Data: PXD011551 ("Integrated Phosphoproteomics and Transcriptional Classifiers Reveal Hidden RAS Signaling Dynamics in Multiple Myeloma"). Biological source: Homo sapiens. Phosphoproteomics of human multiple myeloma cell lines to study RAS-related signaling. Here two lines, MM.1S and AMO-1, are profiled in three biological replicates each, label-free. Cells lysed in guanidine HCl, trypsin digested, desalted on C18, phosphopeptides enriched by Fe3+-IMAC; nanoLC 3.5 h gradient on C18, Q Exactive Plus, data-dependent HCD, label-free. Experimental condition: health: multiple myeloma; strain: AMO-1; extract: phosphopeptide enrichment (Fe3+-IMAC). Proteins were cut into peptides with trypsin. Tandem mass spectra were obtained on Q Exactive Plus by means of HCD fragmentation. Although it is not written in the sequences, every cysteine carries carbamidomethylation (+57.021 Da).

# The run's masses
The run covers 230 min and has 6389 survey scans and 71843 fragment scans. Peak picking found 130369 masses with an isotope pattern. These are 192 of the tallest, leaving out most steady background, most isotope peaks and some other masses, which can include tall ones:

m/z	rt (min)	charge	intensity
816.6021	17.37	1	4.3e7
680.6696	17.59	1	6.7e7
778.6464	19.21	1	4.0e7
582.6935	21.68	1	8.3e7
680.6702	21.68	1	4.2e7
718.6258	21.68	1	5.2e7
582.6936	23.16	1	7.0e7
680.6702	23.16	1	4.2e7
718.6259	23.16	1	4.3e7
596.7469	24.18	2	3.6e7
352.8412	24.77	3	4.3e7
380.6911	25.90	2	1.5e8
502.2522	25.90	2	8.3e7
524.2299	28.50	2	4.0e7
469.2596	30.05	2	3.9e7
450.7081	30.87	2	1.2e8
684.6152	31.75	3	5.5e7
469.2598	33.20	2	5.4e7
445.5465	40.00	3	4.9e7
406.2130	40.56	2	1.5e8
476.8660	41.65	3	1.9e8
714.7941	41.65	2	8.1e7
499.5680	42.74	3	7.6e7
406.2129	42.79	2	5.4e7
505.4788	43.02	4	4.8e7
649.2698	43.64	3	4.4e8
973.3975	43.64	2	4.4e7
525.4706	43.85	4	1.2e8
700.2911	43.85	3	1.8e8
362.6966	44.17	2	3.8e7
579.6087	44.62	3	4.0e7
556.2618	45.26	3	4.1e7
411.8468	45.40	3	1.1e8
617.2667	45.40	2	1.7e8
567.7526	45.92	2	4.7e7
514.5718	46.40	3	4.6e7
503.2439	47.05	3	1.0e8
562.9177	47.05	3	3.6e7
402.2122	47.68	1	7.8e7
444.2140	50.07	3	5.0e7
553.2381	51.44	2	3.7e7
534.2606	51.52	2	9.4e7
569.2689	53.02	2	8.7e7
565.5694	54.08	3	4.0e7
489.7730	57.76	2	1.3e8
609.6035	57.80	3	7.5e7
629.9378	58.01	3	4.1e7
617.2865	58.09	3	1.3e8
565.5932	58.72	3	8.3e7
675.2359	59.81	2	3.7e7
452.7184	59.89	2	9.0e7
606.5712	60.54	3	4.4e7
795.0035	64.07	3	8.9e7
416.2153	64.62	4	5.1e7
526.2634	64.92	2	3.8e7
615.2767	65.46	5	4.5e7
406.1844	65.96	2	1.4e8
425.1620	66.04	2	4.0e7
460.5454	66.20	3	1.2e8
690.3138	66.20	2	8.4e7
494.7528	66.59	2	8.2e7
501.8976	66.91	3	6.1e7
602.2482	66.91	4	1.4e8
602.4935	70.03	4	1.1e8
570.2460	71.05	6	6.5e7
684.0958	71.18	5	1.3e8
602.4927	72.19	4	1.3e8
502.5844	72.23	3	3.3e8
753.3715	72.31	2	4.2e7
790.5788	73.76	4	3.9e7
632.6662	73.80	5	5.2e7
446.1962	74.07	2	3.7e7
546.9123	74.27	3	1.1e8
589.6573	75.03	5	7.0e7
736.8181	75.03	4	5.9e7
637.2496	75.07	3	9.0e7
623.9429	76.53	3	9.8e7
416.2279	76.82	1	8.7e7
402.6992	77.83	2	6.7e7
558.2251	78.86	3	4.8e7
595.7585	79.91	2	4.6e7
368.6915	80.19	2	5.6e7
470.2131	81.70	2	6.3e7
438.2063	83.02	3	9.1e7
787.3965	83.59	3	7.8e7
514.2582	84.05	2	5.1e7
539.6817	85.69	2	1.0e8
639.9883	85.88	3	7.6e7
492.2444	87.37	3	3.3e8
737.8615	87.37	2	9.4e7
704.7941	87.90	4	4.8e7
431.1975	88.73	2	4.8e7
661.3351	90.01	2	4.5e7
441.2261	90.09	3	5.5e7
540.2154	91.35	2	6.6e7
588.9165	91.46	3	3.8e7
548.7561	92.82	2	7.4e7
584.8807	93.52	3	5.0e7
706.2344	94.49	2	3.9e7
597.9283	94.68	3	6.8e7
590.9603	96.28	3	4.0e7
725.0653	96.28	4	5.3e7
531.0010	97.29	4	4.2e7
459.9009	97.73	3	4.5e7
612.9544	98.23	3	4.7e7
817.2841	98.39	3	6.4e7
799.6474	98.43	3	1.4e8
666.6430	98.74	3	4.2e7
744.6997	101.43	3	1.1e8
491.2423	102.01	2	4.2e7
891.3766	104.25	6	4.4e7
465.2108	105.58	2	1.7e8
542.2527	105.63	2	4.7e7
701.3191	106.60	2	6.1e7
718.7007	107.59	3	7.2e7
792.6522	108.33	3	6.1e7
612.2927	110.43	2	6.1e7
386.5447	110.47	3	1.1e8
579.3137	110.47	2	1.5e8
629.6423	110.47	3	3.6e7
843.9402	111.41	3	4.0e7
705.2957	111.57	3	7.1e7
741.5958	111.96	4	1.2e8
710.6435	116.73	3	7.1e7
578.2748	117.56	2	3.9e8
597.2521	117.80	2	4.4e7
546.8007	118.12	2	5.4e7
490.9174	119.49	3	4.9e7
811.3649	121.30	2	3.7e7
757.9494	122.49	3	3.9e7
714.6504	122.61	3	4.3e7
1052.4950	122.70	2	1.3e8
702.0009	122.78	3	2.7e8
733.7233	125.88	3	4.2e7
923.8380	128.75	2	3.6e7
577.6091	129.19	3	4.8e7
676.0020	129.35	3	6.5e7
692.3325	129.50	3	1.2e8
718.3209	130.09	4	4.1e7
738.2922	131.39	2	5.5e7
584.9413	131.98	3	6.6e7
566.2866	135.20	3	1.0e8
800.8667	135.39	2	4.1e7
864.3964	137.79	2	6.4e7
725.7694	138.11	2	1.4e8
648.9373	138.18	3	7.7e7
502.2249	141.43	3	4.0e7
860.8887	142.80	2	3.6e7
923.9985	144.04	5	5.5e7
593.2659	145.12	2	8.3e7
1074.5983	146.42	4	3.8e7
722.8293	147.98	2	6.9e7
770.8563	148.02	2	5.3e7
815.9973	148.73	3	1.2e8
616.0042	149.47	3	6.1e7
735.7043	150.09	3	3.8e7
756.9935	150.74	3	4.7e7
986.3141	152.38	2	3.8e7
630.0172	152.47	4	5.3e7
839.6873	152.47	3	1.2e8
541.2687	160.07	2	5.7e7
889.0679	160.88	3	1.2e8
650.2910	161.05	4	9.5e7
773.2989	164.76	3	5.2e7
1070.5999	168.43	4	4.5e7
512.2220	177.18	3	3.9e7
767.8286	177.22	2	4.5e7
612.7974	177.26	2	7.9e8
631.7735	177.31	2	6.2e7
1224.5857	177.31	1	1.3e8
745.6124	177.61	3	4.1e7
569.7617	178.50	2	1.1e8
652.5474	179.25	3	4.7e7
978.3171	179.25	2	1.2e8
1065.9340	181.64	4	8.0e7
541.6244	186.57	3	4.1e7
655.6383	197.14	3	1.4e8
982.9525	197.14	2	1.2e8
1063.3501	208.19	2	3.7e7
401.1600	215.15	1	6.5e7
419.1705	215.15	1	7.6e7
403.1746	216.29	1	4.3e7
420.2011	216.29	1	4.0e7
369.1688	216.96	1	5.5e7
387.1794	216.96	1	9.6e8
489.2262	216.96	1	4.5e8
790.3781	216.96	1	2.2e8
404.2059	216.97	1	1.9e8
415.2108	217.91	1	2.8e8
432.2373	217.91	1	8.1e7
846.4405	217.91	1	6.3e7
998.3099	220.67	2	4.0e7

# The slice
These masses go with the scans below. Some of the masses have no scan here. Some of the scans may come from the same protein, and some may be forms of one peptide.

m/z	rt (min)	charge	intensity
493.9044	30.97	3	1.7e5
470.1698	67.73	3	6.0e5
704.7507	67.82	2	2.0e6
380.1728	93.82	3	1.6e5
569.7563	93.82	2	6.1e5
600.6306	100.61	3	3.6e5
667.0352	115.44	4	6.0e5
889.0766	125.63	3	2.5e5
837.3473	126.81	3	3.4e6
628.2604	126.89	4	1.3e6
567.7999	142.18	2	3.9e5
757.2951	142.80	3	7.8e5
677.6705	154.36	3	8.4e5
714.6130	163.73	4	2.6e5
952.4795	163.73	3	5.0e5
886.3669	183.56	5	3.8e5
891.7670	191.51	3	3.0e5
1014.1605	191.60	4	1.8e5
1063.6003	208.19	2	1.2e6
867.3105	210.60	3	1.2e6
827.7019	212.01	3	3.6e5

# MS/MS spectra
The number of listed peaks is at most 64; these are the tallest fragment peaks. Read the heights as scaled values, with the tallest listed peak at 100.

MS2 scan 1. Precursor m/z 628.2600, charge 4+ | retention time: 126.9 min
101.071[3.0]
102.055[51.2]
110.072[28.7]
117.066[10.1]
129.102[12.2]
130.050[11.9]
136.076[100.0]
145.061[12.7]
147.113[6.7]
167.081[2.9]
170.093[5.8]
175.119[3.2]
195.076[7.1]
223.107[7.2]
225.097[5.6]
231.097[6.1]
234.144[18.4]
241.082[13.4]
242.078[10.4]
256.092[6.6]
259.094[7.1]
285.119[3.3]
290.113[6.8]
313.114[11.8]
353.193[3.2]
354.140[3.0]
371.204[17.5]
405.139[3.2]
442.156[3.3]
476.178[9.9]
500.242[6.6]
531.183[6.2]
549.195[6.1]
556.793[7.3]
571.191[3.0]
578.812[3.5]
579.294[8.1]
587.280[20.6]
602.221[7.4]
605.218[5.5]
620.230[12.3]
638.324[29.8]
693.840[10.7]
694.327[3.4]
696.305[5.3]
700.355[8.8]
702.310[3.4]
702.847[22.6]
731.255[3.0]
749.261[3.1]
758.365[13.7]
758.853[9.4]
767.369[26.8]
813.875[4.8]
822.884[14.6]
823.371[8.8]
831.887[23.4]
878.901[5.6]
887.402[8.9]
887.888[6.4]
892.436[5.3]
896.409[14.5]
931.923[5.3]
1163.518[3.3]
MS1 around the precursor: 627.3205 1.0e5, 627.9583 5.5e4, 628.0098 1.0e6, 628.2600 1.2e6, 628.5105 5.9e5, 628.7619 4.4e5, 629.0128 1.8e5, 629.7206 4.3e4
Best hit: GSYGS[+79.9663]DAEEEEYRQQLSEHSK at M+1
Match confidence: high
Other candidates: GS[+79.9663]YGSDAEEEEYRQQLSEHSK at M+1, very low
The doubt is over which residue is modified.
Interpreted peaks for the leading candidate: [(147.113, "y1"), (234.144, "y2"), (371.204, "y3"), (500.242, "y4"), (587.280, "y5"), (700.355, "y6"), (556.793, "y9²⁺"), (638.324, "y10²⁺"), (702.847, "y11²⁺"), (767.369, "y12²⁺"), (831.887, "y13²⁺"), (896.409, "y14²⁺"), (931.923, "y15²⁺"), (145.061, "b2"), (129.102, "y1-H2O"), (353.193, "y3-H2O"), (693.840, "y11-H2O²⁺"), (694.327, "y11-NH3²⁺"), (758.365, "y12-H2O²⁺"), (758.853, "y12-NH3²⁺"), (822.884, "y13-H2O²⁺"), (823.371, "y13-NH3²⁺"), (887.402, "y14-H2O²⁺"), (887.888, "y14-NH3²⁺"), (290.113, "b3-H2O"), (549.195, "b6-H3PO4"), (620.230, "b7-H3PO4"), (117.066, "a2"), (225.097, "int. HS"), (231.097, "int. EE-CO"), (241.082, "int. EE-H2O"), (259.094, "int. EE"), (354.140, "int. SEH"), (101.071, "immonium Q"), (102.055, "immonium E"), (110.072, "immonium H"), (136.076, "immonium Y")]

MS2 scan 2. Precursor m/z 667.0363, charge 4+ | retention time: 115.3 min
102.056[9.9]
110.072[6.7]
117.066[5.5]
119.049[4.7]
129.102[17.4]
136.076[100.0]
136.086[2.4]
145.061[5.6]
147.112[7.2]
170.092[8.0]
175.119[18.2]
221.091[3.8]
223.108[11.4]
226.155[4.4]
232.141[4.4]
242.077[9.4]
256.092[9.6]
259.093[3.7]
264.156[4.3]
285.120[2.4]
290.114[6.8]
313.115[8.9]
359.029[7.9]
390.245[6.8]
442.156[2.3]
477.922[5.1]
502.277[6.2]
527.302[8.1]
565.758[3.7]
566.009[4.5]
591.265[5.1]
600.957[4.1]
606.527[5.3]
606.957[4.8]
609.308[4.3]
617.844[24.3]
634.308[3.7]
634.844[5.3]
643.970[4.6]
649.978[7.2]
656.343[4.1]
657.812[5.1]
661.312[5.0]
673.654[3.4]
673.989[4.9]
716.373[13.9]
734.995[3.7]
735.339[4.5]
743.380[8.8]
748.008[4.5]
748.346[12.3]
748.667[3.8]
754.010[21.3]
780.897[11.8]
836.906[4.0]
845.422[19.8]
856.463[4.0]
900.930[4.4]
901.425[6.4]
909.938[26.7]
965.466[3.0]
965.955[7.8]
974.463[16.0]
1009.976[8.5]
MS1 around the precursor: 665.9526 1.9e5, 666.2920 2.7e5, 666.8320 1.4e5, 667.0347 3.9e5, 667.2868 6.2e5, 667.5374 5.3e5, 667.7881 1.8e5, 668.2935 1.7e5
Best hit: GSYGS[+79.9663]DAEEEEYRQQLSEHSKR
Match confidence: moderate
Other candidates: GS[+79.9663]YGSDAEEEEYRQQLSEHSKR, very low; GSY[+79.9663]GSDAEEEEYRQQLSEHSKR, very low
The doubt is over which residue is modified.
Interpreted peaks for the leading candidate: [(175.119, "y1"), (390.245, "y3"), (527.302, "y4"), (264.156, "y4²⁺"), (656.343, "y5"), (743.380, "y6"), (856.463, "y7"), (634.844, "y10²⁺"), (716.373, "y11²⁺"), (477.922, "y11³⁺"), (780.897, "y12²⁺"), (845.422, "y13²⁺"), (909.938, "y14²⁺"), (606.957, "y14³⁺"), (974.463, "y15²⁺"), (649.978, "y15³⁺"), (1009.976, "y16²⁺"), (673.654, "y16³⁺"), (145.061, "b2"), (836.906, "y13-NH3²⁺"), (900.930, "y14-H2O²⁺"), (901.425, "y14-NH3²⁺"), (965.955, "y15-NH3²⁺"), (290.114, "b3-H2O"), (117.066, "a2"), (221.091, "int. YG"), (259.093, "int. EE"), (102.056, "immonium E"), (110.072, "immonium H"), (136.076, "immonium Y"), (673.989, "y16³⁺ isotope")]

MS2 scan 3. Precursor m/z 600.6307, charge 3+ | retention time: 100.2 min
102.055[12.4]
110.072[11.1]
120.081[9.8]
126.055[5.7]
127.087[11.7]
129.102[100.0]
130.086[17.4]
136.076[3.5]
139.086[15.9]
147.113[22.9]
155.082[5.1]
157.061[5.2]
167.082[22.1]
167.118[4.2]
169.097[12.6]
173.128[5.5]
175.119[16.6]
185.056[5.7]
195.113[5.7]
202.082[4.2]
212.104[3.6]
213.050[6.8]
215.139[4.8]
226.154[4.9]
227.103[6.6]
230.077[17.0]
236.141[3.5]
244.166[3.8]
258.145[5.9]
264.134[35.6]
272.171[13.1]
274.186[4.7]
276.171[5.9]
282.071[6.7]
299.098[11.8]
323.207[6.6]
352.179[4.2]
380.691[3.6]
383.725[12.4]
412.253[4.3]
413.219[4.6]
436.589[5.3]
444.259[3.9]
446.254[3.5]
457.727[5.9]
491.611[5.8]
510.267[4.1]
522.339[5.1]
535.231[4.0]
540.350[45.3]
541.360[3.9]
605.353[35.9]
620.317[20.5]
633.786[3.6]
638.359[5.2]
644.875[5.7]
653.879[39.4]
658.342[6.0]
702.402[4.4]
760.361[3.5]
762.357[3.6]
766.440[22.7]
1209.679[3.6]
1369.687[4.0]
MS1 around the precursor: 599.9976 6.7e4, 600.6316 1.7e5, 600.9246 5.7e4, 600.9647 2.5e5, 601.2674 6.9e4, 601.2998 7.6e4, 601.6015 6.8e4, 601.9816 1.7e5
Best hit: DNS[+79.9663]PPPAFKPEPPKAK
Match confidence: high
Interpreted peaks: [(147.113, "y1"), (540.350, "y5"), (766.440, "y7"), (383.725, "y7²⁺"), (605.353, "y11²⁺"), (653.879, "y12²⁺"), (702.402, "y13²⁺"), (230.077, "b2"), (129.102, "y1-H2O"), (130.086, "y1-NH3"), (644.875, "y12-H2O²⁺"), (213.050, "b2-NH3"), (299.098, "b3-H3PO4"), (202.082, "a2"), (323.207, "int. PPK"), (413.219, "int. PPAF"), (444.259, "int. PAFK"), (510.267, "int. PPPAF"), (102.055, "immonium E"), (120.081, "immonium F")]

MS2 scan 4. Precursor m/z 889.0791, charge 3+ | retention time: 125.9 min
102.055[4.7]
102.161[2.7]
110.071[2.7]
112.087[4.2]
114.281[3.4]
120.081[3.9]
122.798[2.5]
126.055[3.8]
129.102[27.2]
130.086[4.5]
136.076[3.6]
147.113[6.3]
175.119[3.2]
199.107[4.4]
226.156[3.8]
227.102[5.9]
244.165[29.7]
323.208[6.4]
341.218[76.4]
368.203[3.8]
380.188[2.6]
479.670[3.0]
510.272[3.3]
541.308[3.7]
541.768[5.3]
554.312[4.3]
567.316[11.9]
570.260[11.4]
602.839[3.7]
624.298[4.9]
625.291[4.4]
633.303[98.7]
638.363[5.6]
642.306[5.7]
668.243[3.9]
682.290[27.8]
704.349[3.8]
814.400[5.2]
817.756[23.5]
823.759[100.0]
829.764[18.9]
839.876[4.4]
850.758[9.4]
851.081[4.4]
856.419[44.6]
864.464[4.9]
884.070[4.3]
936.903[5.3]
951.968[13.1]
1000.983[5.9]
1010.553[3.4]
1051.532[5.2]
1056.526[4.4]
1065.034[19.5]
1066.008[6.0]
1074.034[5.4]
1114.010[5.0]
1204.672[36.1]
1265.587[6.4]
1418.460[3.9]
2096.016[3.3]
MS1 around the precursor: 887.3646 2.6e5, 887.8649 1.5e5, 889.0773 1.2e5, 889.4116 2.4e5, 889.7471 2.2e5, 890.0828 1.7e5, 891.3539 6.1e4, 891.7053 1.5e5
Best hit: RAAS[+79.9663]SDQLRDNS[+79.9663]PPPAFKPEPPK
Match confidence: moderate
Other candidates: RAASS[+79.9663]DQLRDNS[+79.9663]PPPAFKPEPPK, very low
The doubt is over which residue is modified.
Interpreted peaks for the leading candidate: [(147.113, "y1"), (244.165, "y2"), (341.218, "y3"), (567.316, "y5"), (554.312, "y10²⁺"), (1204.672, "y11"), (602.839, "y11²⁺"), (668.243, "b6"), (129.102, "y1-H2O"), (130.086, "y1-NH3"), (226.156, "y2-H2O"), (323.208, "y3-H2O"), (1051.532, "y19-H3PO4²⁺"), (368.203, "b4-H3PO4"), (570.260, "b6-H3PO4"), (541.768, "b10-H3PO4²⁺"), (682.290, "b12-H3PO4²⁺"), (1114.010, "b20-H3PO4²⁺"), (856.419, "precursor-H3PO4³⁺"), (510.272, "int. PPPAF"), (638.363, "int. PPPAFK"), (102.055, "immonium E"), (112.087, "immonium R-NH3"), (120.081, "immonium F")]

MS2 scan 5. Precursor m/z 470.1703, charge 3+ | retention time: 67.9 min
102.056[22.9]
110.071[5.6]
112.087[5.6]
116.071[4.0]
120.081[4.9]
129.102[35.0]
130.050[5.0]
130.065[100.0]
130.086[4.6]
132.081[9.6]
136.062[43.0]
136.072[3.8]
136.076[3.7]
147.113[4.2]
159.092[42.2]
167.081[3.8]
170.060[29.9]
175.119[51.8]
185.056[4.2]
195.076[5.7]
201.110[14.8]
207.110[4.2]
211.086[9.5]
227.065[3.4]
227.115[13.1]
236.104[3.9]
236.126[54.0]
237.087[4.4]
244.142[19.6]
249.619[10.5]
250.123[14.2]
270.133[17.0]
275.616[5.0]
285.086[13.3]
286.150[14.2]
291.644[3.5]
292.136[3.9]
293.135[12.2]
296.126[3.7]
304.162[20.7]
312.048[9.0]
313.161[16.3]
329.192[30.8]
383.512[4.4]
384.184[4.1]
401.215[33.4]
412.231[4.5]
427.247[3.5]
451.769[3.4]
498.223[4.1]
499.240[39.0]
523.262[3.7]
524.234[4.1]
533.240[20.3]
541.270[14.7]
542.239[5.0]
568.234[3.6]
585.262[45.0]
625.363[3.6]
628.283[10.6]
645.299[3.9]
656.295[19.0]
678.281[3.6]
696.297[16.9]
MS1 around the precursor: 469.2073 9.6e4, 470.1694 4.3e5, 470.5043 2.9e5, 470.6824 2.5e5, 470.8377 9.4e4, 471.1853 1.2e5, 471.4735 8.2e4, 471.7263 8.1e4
Best hit: SRS[+79.9663]WEDS[+79.9663]PER
Match confidence: very high
Interpreted peaks: [(175.119, "y1"), (304.162, "y2"), (401.215, "y3"), (201.110, "y3²⁺"), (244.142, "b2"), (286.150, "y2-H2O"), (384.184, "y3-NH3"), (585.262, "y5-H3PO4"), (293.135, "y5-H3PO4²⁺"), (227.115, "b2-NH3"), (313.161, "b3-H3PO4"), (499.240, "b4-H3PO4"), (250.123, "b4-H3PO4²⁺"), (628.283, "b5-H3PO4"), (102.056, "immonium E"), (112.087, "immonium R-NH3"), (159.092, "immonium W")]

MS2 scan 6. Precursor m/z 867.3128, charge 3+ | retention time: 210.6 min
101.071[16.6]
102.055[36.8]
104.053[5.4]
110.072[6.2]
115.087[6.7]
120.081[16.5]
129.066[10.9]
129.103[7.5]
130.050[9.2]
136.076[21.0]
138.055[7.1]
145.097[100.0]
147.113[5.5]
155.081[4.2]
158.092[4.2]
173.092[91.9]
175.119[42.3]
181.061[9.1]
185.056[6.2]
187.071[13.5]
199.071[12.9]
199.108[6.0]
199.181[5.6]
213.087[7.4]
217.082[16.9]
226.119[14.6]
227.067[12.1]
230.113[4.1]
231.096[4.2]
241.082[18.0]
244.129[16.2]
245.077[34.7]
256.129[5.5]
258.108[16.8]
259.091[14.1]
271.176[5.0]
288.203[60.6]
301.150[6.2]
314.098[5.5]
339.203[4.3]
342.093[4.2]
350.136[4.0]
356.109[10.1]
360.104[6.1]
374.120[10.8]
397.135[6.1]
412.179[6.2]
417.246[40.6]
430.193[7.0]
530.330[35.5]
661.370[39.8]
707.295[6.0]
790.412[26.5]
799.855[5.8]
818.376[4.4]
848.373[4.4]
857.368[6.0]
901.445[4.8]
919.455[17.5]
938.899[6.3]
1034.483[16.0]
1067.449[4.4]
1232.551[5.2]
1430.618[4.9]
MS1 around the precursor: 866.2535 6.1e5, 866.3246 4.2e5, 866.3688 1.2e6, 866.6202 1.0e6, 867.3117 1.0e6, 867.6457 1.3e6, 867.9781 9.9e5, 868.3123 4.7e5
Best hit: TAAGEYDS[+79.9663]VS[+79.9663]ES[+79.9663]EDEEMLEIR
Match confidence: moderate
Other candidates: TAAGEY[+79.9663]DS[+79.9663]VSES[+79.9663]EDEEMLEIR, very low; TAAGEY[+79.9663]DSVS[+79.9663]ES[+79.9663]EDEEMLEIR, very low
The doubt is over which residue is modified.
Interpreted peaks for the leading candidate: [(175.119, "y1"), (288.203, "y2"), (417.246, "y3"), (530.330, "y4"), (661.370, "y5"), (790.412, "y6"), (919.455, "y7"), (1034.483, "y8"), (173.092, "b2"), (244.129, "b3"), (301.150, "b4"), (430.193, "b5"), (158.092, "y1-NH3"), (271.176, "y2-NH3"), (901.445, "y7-H2O"), (1232.551, "y10-H3PO4"), (155.081, "b2-H2O"), (226.119, "b3-H2O"), (412.179, "b5-H2O"), (145.097, "a2"), (101.071, "int. AG-CO"), (129.066, "int. AG"), (187.071, "int. GE"), (217.082, "int. ED-CO"), (227.067, "int. ED-H2O"), (231.096, "int. EE-CO"), (241.082, "int. EE-H2O"), (245.077, "int. ED"), (258.108, "int. AGE"), (259.091, "int. EE"), (350.136, "int. GEY"), (356.109, "int. EDE-H2O"), (374.120, "int. EDE"), (102.055, "immonium E"), (104.053, "immonium M"), (136.076, "immonium Y")]

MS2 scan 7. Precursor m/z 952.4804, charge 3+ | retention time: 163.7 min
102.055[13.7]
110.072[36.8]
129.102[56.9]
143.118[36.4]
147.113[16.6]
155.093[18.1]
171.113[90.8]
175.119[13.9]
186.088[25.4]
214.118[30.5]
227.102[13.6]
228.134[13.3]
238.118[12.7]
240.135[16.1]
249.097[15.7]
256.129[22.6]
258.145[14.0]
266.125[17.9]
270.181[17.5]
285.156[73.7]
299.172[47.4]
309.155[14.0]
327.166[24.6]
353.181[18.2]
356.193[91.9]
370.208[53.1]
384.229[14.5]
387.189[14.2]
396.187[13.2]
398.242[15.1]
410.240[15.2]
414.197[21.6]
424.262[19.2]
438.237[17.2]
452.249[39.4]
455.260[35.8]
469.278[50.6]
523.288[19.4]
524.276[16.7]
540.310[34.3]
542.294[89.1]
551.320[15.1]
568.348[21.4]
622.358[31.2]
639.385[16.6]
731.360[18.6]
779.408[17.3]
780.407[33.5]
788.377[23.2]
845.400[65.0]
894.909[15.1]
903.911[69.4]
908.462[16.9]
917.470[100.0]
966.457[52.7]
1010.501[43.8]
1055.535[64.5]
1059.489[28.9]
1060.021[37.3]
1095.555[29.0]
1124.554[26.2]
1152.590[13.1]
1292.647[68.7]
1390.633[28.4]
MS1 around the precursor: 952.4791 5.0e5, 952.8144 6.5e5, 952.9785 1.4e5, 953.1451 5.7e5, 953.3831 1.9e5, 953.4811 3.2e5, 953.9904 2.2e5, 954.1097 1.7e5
Best hit: VAVNALAVGEPGTASKPAS[+79.9663]PIGGPTQEEK
Match confidence: very high
Interpreted peaks: [(147.113, "y1"), (731.360, "y6"), (788.377, "y7"), (845.400, "y8"), (1055.535, "y10"), (1390.633, "y13"), (966.457, "y19²⁺"), (1059.489, "y21²⁺"), (171.113, "b2"), (270.181, "b3"), (384.229, "b4"), (455.260, "b5"), (568.348, "b6"), (639.385, "b7"), (129.102, "y1-H2O"), (258.145, "y2-H2O"), (387.189, "y3-H2O"), (414.197, "y8-H2O²⁺"), (1124.554, "y11-H3PO4"), (1292.647, "y13-H3PO4"), (917.470, "y19-H3PO4²⁺"), (1010.501, "y21-H3PO4²⁺"), (1060.021, "y22-H3PO4²⁺"), (1095.555, "y23-H3PO4²⁺"), (438.237, "b5-NH3"), (551.320, "b6-NH3"), (622.358, "b7-NH3"), (143.118, "a2"), (186.088, "int. NA"), (214.118, "int. VN"), (227.102, "int. EP"), (228.134, "int. AVG"), (238.118, "int. PGT-H2O"), (256.129, "int. PGT"), (285.156, "int. AVN"), (299.172, "int. NAL"), (309.155, "int. PTQ-H2O"), (327.166, "int. PTQ"), (356.193, "int. AVNA"), (370.208, "int. NALA"), (398.242, "int. VNAL"), (523.288, "int. PIGGPT"), (542.294, "int. PGTASK"), (102.055, "immonium E")]

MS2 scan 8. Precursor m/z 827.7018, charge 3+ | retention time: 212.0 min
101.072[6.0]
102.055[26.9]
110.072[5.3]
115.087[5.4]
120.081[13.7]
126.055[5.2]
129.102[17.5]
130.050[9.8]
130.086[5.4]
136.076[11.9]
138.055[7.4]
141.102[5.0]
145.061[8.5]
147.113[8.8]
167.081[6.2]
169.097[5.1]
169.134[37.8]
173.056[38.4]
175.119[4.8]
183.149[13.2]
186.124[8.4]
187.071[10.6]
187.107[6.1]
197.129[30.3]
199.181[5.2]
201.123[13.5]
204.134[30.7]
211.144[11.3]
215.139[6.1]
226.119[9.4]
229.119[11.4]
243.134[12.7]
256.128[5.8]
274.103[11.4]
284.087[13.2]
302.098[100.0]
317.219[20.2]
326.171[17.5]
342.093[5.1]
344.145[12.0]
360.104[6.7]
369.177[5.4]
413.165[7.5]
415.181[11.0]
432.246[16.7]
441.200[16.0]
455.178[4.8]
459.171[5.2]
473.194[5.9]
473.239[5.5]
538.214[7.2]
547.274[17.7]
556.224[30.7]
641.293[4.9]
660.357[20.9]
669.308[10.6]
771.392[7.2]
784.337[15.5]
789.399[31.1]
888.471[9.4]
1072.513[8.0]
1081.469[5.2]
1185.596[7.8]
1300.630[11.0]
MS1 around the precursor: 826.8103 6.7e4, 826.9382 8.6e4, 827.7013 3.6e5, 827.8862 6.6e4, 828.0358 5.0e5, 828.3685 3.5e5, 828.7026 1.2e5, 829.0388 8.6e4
Best hit: DGELPVEDDIDLS[+79.9663]DVELDDLGK
Match confidence: very high
Interpreted peaks: [(147.113, "y1"), (204.134, "y2"), (317.219, "y3"), (432.246, "y4"), (547.274, "y5"), (660.357, "y6"), (789.399, "y7"), (888.471, "y8"), (173.056, "b2"), (302.098, "b3"), (415.181, "b4"), (129.102, "y1-H2O"), (130.086, "y1-NH3"), (186.124, "y2-H2O"), (187.107, "y2-NH3"), (771.392, "y7-H2O"), (1072.513, "y10-H3PO4"), (1185.596, "y11-H3PO4"), (1300.630, "y12-H3PO4"), (284.087, "b3-H2O"), (145.061, "a2"), (274.103, "a3"), (169.134, "int. PV-CO"), (183.149, "int. LP-CO"), (187.071, "int. GE"), (197.129, "int. PV"), (201.123, "int. VE-CO"), (211.144, "int. LP"), (215.139, "int. EL-CO"), (229.119, "int. VE"), (243.134, "int. EL"), (326.171, "int. PVE"), (342.093, "int. EDD-H2O"), (344.145, "int. VED"), (360.104, "int. EDD"), (441.200, "int. PVED"), (459.171, "int. VEDD"), (556.224, "int. PVEDD"), (669.308, "int. PVEDDI"), (102.055, "immonium E")]

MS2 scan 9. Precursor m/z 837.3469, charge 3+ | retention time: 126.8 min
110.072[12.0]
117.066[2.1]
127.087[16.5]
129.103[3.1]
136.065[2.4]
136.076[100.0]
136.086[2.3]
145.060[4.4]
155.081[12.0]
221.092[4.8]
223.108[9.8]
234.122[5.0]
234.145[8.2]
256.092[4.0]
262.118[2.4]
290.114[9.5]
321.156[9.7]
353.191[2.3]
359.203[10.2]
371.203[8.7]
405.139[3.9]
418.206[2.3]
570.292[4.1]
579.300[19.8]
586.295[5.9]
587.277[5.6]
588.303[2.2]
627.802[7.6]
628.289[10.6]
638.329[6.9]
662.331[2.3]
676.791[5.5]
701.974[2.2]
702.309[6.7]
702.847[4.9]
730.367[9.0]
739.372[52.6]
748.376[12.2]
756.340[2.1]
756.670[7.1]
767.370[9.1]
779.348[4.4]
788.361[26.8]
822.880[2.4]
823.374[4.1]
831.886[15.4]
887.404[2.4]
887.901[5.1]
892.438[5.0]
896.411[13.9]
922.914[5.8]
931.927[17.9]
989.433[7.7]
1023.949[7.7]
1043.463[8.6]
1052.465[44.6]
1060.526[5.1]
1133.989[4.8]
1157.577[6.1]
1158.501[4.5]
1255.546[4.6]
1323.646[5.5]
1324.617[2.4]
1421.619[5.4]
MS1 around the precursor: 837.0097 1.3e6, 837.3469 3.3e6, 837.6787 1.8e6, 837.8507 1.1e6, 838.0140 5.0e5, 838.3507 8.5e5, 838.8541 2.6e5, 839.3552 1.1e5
Best hit: GSYGS[+79.9663]DAEEEEYRQQLSEHSK at M+1
Match confidence: very high
Interpreted peaks: [(234.145, "y2"), (371.203, "y3"), (587.277, "y5"), (638.329, "y10²⁺"), (702.847, "y11²⁺"), (767.370, "y12²⁺"), (831.886, "y13²⁺"), (896.411, "y14²⁺"), (931.927, "y15²⁺"), (989.433, "y16²⁺"), (145.060, "b2"), (129.103, "y1-H2O"), (353.191, "y3-H2O"), (822.880, "y13-H2O²⁺"), (823.374, "y13-NH3²⁺"), (887.404, "y14-H2O²⁺"), (887.901, "y14-NH3²⁺"), (922.914, "y15-H2O²⁺"), (1023.949, "y17-H3PO4²⁺"), (1052.465, "y18-H3PO4²⁺"), (1133.989, "y19-H3PO4²⁺"), (290.114, "b3-H2O"), (117.066, "a2"), (221.092, "int. YG"), (110.072, "immonium H"), (136.076, "immonium Y")]

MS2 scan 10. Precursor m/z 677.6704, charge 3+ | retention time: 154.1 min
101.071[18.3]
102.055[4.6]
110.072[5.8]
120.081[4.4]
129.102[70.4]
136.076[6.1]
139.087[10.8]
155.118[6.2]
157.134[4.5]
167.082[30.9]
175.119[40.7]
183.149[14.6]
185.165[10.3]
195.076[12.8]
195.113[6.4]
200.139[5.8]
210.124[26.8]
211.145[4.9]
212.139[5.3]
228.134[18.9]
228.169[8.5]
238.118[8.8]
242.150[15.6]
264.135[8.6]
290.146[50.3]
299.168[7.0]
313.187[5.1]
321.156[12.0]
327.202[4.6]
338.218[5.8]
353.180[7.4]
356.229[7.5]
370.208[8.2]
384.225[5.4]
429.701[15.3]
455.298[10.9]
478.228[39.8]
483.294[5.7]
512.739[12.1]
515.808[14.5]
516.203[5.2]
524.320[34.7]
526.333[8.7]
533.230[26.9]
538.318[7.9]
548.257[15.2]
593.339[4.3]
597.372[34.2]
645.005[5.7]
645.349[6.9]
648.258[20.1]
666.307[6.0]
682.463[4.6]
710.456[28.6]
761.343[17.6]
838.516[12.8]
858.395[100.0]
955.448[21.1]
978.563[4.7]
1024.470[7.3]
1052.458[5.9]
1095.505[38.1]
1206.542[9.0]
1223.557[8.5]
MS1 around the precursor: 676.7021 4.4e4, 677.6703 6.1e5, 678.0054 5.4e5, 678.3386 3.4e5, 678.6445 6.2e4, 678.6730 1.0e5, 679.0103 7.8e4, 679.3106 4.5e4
Best hit: KVQVAALQAS[+79.9663]PPLDQDDR
Match confidence: very high
Interpreted peaks: [(175.119, "y1"), (290.146, "y2"), (533.230, "y4"), (648.258, "y5"), (761.343, "y6"), (858.395, "y7"), (429.701, "y7²⁺"), (955.448, "y8"), (478.228, "y8²⁺"), (228.169, "b2"), (356.229, "b3"), (455.298, "b4"), (526.333, "b5"), (597.372, "b6"), (710.456, "b7"), (838.516, "b8"), (516.203, "y4-NH3"), (1024.470, "y9-H3PO4"), (512.739, "y9-H3PO4²⁺"), (1095.505, "y10-H3PO4"), (548.257, "y10-H3PO4²⁺"), (1223.557, "y11-H3PO4"), (211.145, "b2-NH3"), (338.218, "b3-H2O"), (538.318, "b11-H3PO4²⁺"), (682.463, "a7"), (645.005, "precursor-H3PO4³⁺"), (195.113, "int. PP"), (200.139, "int. VQ-CO"), (228.134, "int. VQ"), (242.150, "int. LQ"), (313.187, "int. ALQ"), (327.202, "int. VQV"), (370.208, "int. QVAA"), (384.225, "int. AALQ"), (666.307, "int. PPLDQD"), (101.071, "immonium Q")]

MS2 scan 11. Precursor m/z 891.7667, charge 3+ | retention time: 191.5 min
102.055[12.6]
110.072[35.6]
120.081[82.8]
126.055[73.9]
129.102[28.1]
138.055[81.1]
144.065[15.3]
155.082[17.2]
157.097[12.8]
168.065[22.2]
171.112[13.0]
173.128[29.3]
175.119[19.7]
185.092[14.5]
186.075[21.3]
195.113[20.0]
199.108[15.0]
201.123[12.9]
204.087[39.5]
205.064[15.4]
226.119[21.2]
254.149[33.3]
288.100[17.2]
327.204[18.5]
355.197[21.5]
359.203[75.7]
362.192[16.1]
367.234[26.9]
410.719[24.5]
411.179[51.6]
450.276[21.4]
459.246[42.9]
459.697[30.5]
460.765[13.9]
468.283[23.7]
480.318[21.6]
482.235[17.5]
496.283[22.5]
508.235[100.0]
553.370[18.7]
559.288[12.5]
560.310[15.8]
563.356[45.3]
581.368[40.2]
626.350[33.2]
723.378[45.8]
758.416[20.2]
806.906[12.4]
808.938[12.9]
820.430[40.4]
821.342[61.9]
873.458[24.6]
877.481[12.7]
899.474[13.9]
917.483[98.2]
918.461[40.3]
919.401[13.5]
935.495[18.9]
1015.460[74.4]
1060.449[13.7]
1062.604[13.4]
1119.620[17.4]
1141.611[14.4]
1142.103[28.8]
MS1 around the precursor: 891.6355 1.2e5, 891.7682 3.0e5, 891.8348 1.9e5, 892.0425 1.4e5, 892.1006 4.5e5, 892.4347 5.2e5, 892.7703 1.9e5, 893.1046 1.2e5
Best hit: TPGVLLPGAGGAAGFGM[+15.9949]TSPPPPTS[+79.9663]PSR
Match confidence: moderate
Other candidates: TPGVLLPGAGGAAGFGM[+15.9949]TSPPPPT[+79.9663]SPSR, very low
The doubt is over which residue is modified.
Interpreted peaks for the leading candidate: [(175.119, "y1"), (359.203, "y3"), (411.179, "y7²⁺"), (1015.460, "y9"), (508.235, "y9²⁺"), (199.108, "b2"), (355.197, "b4"), (468.283, "b5"), (581.368, "b6"), (1062.604, "b13"), (1119.620, "b14"), (723.378, "y7-H3PO4"), (362.192, "y7-H3PO4²⁺"), (820.430, "y8-H3PO4"), (410.719, "y8-H3PO4²⁺"), (917.483, "y9-H3PO4"), (459.246, "y9-H3PO4²⁺"), (450.276, "b5-H2O"), (563.356, "b6-H2O"), (171.112, "a2"), (327.204, "a4"), (553.370, "a6"), (129.102, "int. GV-CO"), (155.082, "int. PG"), (157.097, "int. GV"), (185.092, "int. SP"), (195.113, "int. PP"), (205.064, "int. GM[+15.9949]"), (226.119, "int. PGA"), (254.149, "int. PGV"), (367.234, "int. PGVL"), (480.318, "int. PGVLL"), (120.081, "immonium F")]

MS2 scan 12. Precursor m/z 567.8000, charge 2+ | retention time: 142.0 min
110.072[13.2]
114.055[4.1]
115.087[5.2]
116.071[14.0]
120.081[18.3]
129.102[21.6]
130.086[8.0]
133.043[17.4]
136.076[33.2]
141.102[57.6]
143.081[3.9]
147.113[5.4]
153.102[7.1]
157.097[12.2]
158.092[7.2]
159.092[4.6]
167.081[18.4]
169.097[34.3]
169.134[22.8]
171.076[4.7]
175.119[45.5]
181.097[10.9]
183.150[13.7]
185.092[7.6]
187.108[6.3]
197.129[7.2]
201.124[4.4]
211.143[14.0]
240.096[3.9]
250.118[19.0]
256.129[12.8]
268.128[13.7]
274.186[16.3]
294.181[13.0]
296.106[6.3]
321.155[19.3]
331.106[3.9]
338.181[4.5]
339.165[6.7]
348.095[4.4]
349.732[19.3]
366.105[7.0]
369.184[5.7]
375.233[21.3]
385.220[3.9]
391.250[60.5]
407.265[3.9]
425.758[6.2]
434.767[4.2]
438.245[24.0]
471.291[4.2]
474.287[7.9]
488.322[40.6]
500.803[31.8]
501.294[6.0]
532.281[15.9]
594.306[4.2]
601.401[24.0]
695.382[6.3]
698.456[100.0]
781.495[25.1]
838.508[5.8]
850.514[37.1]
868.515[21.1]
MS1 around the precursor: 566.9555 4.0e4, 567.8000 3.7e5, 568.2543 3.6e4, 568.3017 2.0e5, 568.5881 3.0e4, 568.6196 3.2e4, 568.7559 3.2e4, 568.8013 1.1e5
Best hit: APST[+79.9663]PLLTVR
Match confidence: very high
Interpreted peaks: [(175.119, "y1"), (274.186, "y2"), (375.233, "y3"), (488.322, "y4"), (601.401, "y5"), (698.456, "y6"), (349.732, "y6²⁺"), (532.281, "y9²⁺"), (169.097, "b2"), (256.129, "b3"), (158.092, "y1-NH3"), (471.291, "y4-NH3"), (781.495, "y7-H3PO4"), (391.250, "y7-H3PO4²⁺"), (434.767, "y8-H3PO4²⁺"), (339.165, "b4-H3PO4"), (141.102, "a2"), (157.097, "int. PS-CO"), (167.081, "int. PS-H2O"), (183.150, "int. PL-CO"), (185.092, "int. PS"), (201.124, "int. TV"), (211.143, "int. PL"), (348.095, "int. PST[+79.9663]-H2O"), (366.105, "int. PST[+79.9663]")]

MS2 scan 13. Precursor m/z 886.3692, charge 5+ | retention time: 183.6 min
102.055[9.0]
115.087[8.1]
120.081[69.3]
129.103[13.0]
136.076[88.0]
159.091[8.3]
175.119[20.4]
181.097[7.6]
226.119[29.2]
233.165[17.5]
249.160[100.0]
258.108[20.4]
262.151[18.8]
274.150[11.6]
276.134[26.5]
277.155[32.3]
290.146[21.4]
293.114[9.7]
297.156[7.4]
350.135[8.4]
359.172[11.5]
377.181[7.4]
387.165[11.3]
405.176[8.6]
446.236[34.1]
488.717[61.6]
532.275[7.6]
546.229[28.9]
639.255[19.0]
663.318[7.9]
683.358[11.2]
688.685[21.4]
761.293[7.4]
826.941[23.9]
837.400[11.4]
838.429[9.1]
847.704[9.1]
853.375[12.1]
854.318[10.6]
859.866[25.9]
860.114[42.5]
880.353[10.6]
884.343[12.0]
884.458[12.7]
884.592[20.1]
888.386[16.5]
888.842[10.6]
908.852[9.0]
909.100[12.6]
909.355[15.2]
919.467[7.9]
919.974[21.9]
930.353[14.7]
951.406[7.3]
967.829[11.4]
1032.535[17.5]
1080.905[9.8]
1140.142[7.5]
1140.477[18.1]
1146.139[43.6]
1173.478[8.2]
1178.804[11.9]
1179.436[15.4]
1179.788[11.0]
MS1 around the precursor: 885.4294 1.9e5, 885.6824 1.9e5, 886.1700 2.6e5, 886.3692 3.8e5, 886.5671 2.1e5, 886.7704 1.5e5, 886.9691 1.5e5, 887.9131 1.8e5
Best hit: LYEGAFLPS[+79.9663]SQWPRPKPDGEDTS[+79.9663]GEEDADDCPGDRESR at M+2
Match confidence: low
Other candidates: LYEGAFLPSS[+79.9663]QWPRPKPDGEDTS[+79.9663]GEEDADDCPGDRESR at M+2, very low; LYEGAFLPSSQWPRPKPDGEDT[+79.9663]S[+79.9663]GEEDADDCPGDRESR at M+2, very low; LYEGAFLPS[+79.9663]S[+79.9663]QWPRPKPDGEDTSGEEDADDCPGDRESR at M+2, very low
The doubt is over which residue is modified.
Interpreted peaks for the leading candidate: [(175.119, "y1"), (262.151, "y2"), (274.150, "y4²⁺"), (488.717, "y8²⁺"), (546.229, "y9²⁺"), (639.255, "y11²⁺"), (761.293, "y13²⁺"), (854.318, "y15²⁺"), (277.155, "b2"), (888.842, "y16-H3PO4²⁺"), (663.318, "b6-H2O"), (249.160, "a2"), (258.108, "int. EGA"), (276.134, "int. GAF"), (293.114, "int. YE"), (350.135, "int. YEG"), (405.176, "int. EGAF"), (102.055, "immonium E"), (120.081, "immonium F"), (136.076, "immonium Y"), (159.091, "immonium W")]

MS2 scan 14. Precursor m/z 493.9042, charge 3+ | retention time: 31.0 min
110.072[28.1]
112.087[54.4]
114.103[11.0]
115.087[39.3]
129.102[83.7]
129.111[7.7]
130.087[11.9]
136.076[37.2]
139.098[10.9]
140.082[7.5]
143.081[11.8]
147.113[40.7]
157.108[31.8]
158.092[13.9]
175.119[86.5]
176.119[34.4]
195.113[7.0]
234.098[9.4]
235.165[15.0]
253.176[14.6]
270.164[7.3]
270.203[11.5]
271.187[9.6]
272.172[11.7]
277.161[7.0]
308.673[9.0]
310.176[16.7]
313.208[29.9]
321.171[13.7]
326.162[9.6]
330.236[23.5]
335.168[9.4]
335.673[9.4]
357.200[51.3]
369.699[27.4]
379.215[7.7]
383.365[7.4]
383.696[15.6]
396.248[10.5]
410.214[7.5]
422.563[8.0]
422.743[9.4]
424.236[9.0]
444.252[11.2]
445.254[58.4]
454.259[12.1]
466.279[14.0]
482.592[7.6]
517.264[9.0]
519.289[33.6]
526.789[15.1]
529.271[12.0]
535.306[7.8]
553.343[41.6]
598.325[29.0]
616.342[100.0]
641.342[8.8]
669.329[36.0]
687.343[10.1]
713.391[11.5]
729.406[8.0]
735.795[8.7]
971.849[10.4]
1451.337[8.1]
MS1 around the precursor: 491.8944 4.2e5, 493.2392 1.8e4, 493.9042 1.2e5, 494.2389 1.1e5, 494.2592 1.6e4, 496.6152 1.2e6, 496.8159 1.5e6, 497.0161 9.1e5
Best hit: KREDS[+79.9663]APPSSVAR
Match confidence: high
Interpreted peaks: [(175.119, "y1"), (519.289, "y5"), (616.342, "y6"), (308.673, "y6²⁺"), (713.391, "y7"), (357.200, "y7²⁺"), (529.271, "b4"), (157.108, "y1-H2O"), (158.092, "y1-NH3"), (598.325, "y6-H2O"), (669.329, "b6-H3PO4"), (335.168, "b6-H3PO4²⁺"), (383.696, "b7-H3PO4²⁺"), (112.087, "immonium R-NH3")]

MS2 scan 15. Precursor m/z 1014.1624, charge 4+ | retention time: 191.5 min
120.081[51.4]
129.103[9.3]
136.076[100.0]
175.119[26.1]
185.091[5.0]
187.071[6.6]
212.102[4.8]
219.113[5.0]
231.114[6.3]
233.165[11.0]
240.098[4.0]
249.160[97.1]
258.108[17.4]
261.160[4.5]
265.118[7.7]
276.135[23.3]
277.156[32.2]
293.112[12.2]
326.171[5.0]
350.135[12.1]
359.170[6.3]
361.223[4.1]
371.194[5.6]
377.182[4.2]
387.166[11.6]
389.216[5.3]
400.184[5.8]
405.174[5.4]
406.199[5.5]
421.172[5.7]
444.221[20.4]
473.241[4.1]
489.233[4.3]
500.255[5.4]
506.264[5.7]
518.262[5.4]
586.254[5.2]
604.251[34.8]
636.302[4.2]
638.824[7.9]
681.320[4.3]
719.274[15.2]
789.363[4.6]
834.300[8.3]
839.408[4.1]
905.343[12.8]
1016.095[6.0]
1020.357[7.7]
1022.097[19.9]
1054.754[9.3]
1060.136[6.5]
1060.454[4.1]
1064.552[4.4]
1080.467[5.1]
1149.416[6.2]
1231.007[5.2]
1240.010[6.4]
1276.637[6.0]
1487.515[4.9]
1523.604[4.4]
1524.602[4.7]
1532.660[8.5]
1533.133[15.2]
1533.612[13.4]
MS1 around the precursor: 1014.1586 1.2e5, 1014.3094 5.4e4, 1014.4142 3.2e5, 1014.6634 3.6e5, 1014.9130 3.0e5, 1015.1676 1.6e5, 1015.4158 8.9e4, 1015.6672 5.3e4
Best hit: LYEGAFLPS[+79.9663]S[+79.9663]QWPRPKPDGEDTSGEEDADDCPGDR
Match confidence: very low
Other candidates: LYEGAFLPS[+79.9663]SQWPRPKPDGEDTS[+79.9663]GEEDADDCPGDR, very low; LYEGAFLPSS[+79.9663]QWPRPKPDGEDTS[+79.9663]GEEDADDCPGDR, very low; LYEGAFLPS[+79.9663]SQWPRPKPDGEDT[+79.9663]SGEEDADDCPGDR, very low
The doubt is over which residue is modified.
Interpreted peaks for the leading candidate: [(175.119, "y1"), (444.221, "y4"), (604.251, "y5"), (719.274, "y6"), (834.300, "y7"), (905.343, "y8"), (1020.357, "y9"), (1149.416, "y10"), (277.156, "b2"), (406.199, "b3"), (681.320, "b6"), (249.160, "a2"), (187.071, "int. EG"), (219.113, "int. AF"), (233.165, "int. FL-CO"), (240.098, "int. EGA-H2O"), (258.108, "int. EGA"), (261.160, "int. FL"), (265.118, "int. YE-CO"), (276.135, "int. GAF"), (293.112, "int. YE"), (350.135, "int. YEG"), (389.216, "int. GAFL"), (405.174, "int. EGAF"), (421.172, "int. YEGA"), (120.081, "immonium F"), (136.076, "immonium Y")]

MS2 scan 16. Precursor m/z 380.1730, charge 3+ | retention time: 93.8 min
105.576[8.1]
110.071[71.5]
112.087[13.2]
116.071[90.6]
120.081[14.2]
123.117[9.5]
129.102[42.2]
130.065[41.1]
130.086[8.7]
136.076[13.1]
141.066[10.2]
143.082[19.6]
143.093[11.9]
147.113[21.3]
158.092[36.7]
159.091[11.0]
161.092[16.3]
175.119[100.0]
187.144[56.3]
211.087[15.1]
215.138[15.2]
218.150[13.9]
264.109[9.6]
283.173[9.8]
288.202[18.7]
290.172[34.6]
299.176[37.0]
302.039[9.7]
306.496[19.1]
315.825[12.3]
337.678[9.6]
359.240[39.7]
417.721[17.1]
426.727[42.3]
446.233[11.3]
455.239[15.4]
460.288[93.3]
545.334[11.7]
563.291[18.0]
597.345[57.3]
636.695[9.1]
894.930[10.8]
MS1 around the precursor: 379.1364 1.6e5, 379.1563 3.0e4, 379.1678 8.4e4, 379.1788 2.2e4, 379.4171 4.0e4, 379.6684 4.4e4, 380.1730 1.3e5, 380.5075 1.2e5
Best hit: STS[+79.9663]WHTALR
Match confidence: high
Interpreted peaks: [(175.119, "y1"), (288.202, "y2"), (359.240, "y3"), (460.288, "y4"), (597.345, "y5"), (299.176, "y5²⁺"), (158.092, "y1-NH3"), (290.172, "y5-H2O²⁺"), (426.727, "y7-H3PO4²⁺"), (161.092, "a2"), (110.071, "immonium H"), (112.087, "immonium R-NH3"), (159.091, "immonium W")]

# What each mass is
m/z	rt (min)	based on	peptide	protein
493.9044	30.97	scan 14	KREDS[+79.9663]APPSSVAR	GTPBP4
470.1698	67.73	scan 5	SRS[+79.9663]WEDS[+79.9663]PER	TJP2
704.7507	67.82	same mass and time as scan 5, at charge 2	SRS[+79.9663]WEDS[+79.9663]PER	TJP2
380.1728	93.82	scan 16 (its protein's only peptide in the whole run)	STS[+79.9663]WHTALR	TRIO (rests on one peptide)
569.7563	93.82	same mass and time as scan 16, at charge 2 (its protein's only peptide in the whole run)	STS[+79.9663]WHTALR	TRIO (rests on one peptide)
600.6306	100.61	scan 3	DNS[+79.9663]PPPAFKPEPPKAK	TJP2
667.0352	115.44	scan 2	GSYGS[+79.9663]DAEEEEYRQQLSEHSKR (site uncertain)	TJP2
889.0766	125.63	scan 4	RAAS[+79.9663]SDQLRDNS[+79.9663]PPPAFKPEPPK (site uncertain)	TJP2
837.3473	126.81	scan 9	GSYGS[+79.9663]DAEEEEYRQQLSEHSK at M+1	TJP2
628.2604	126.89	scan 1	GSYGS[+79.9663]DAEEEEYRQQLSEHSK at M+1 (site uncertain)	TJP2
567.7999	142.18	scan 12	APST[+79.9663]PLLTVR	EIF2A
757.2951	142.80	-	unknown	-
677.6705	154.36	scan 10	KVQVAALQAS[+79.9663]PPLDQDDR	TJP2
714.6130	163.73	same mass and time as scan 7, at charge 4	VAVNALAVGEPGTASKPAS[+79.9663]PIGGPTQEEK	EP400
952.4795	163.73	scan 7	VAVNALAVGEPGTASKPAS[+79.9663]PIGGPTQEEK	EP400
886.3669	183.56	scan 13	LYEGAFLPS[+79.9663]SQWPRPKPDGEDTS[+79.9663]GEEDADDCPGDRESR at M+2 (site uncertain)	EP400
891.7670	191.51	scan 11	TPGVLLPGAGGAAGFGM[+15.9949]TSPPPPTS[+79.9663]PSR (site uncertain)	EP400 (or a close relative)
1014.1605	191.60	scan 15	LYEGAFLPS[+79.9663]S[+79.9663]QWPRPKPDGEDTSGEEDADDCPGDR (only a guess)	EP400, if the peptide is right
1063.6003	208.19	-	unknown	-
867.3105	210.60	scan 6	TAAGEYDS[+79.9663]VS[+79.9663]ES[+79.9663]EDEEMLEIR (site uncertain)	GTPBP4
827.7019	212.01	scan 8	DGELPVEDDIDLS[+79.9663]DVELDDLGK	PDIA6

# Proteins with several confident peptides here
- Scans 1, 2, 3, 4, 5, 9 and 10: 6 peptides of Tight junction protein 2 (TJP2, Q9UDY2). These scans cover residues 121-138, 168-177, 975-999 and 1155-1176 of its 1190 residues.
- Scans 6 and 14: 2 peptides of GTP-binding protein 4 (GTPBP4, Q9BZE4). These scans cover residues 461-481 and 554-566 of its 634 residues.
- Scans 7, 11 and 13: 3 peptides of E1A-binding protein p400 (EP400, Q96L91). These scans cover residues 297-324, 989-1026 and 1714-1742 of its 3159 residues. 1 of the peptides could also come from a close relative. Scan 15 may belong here too.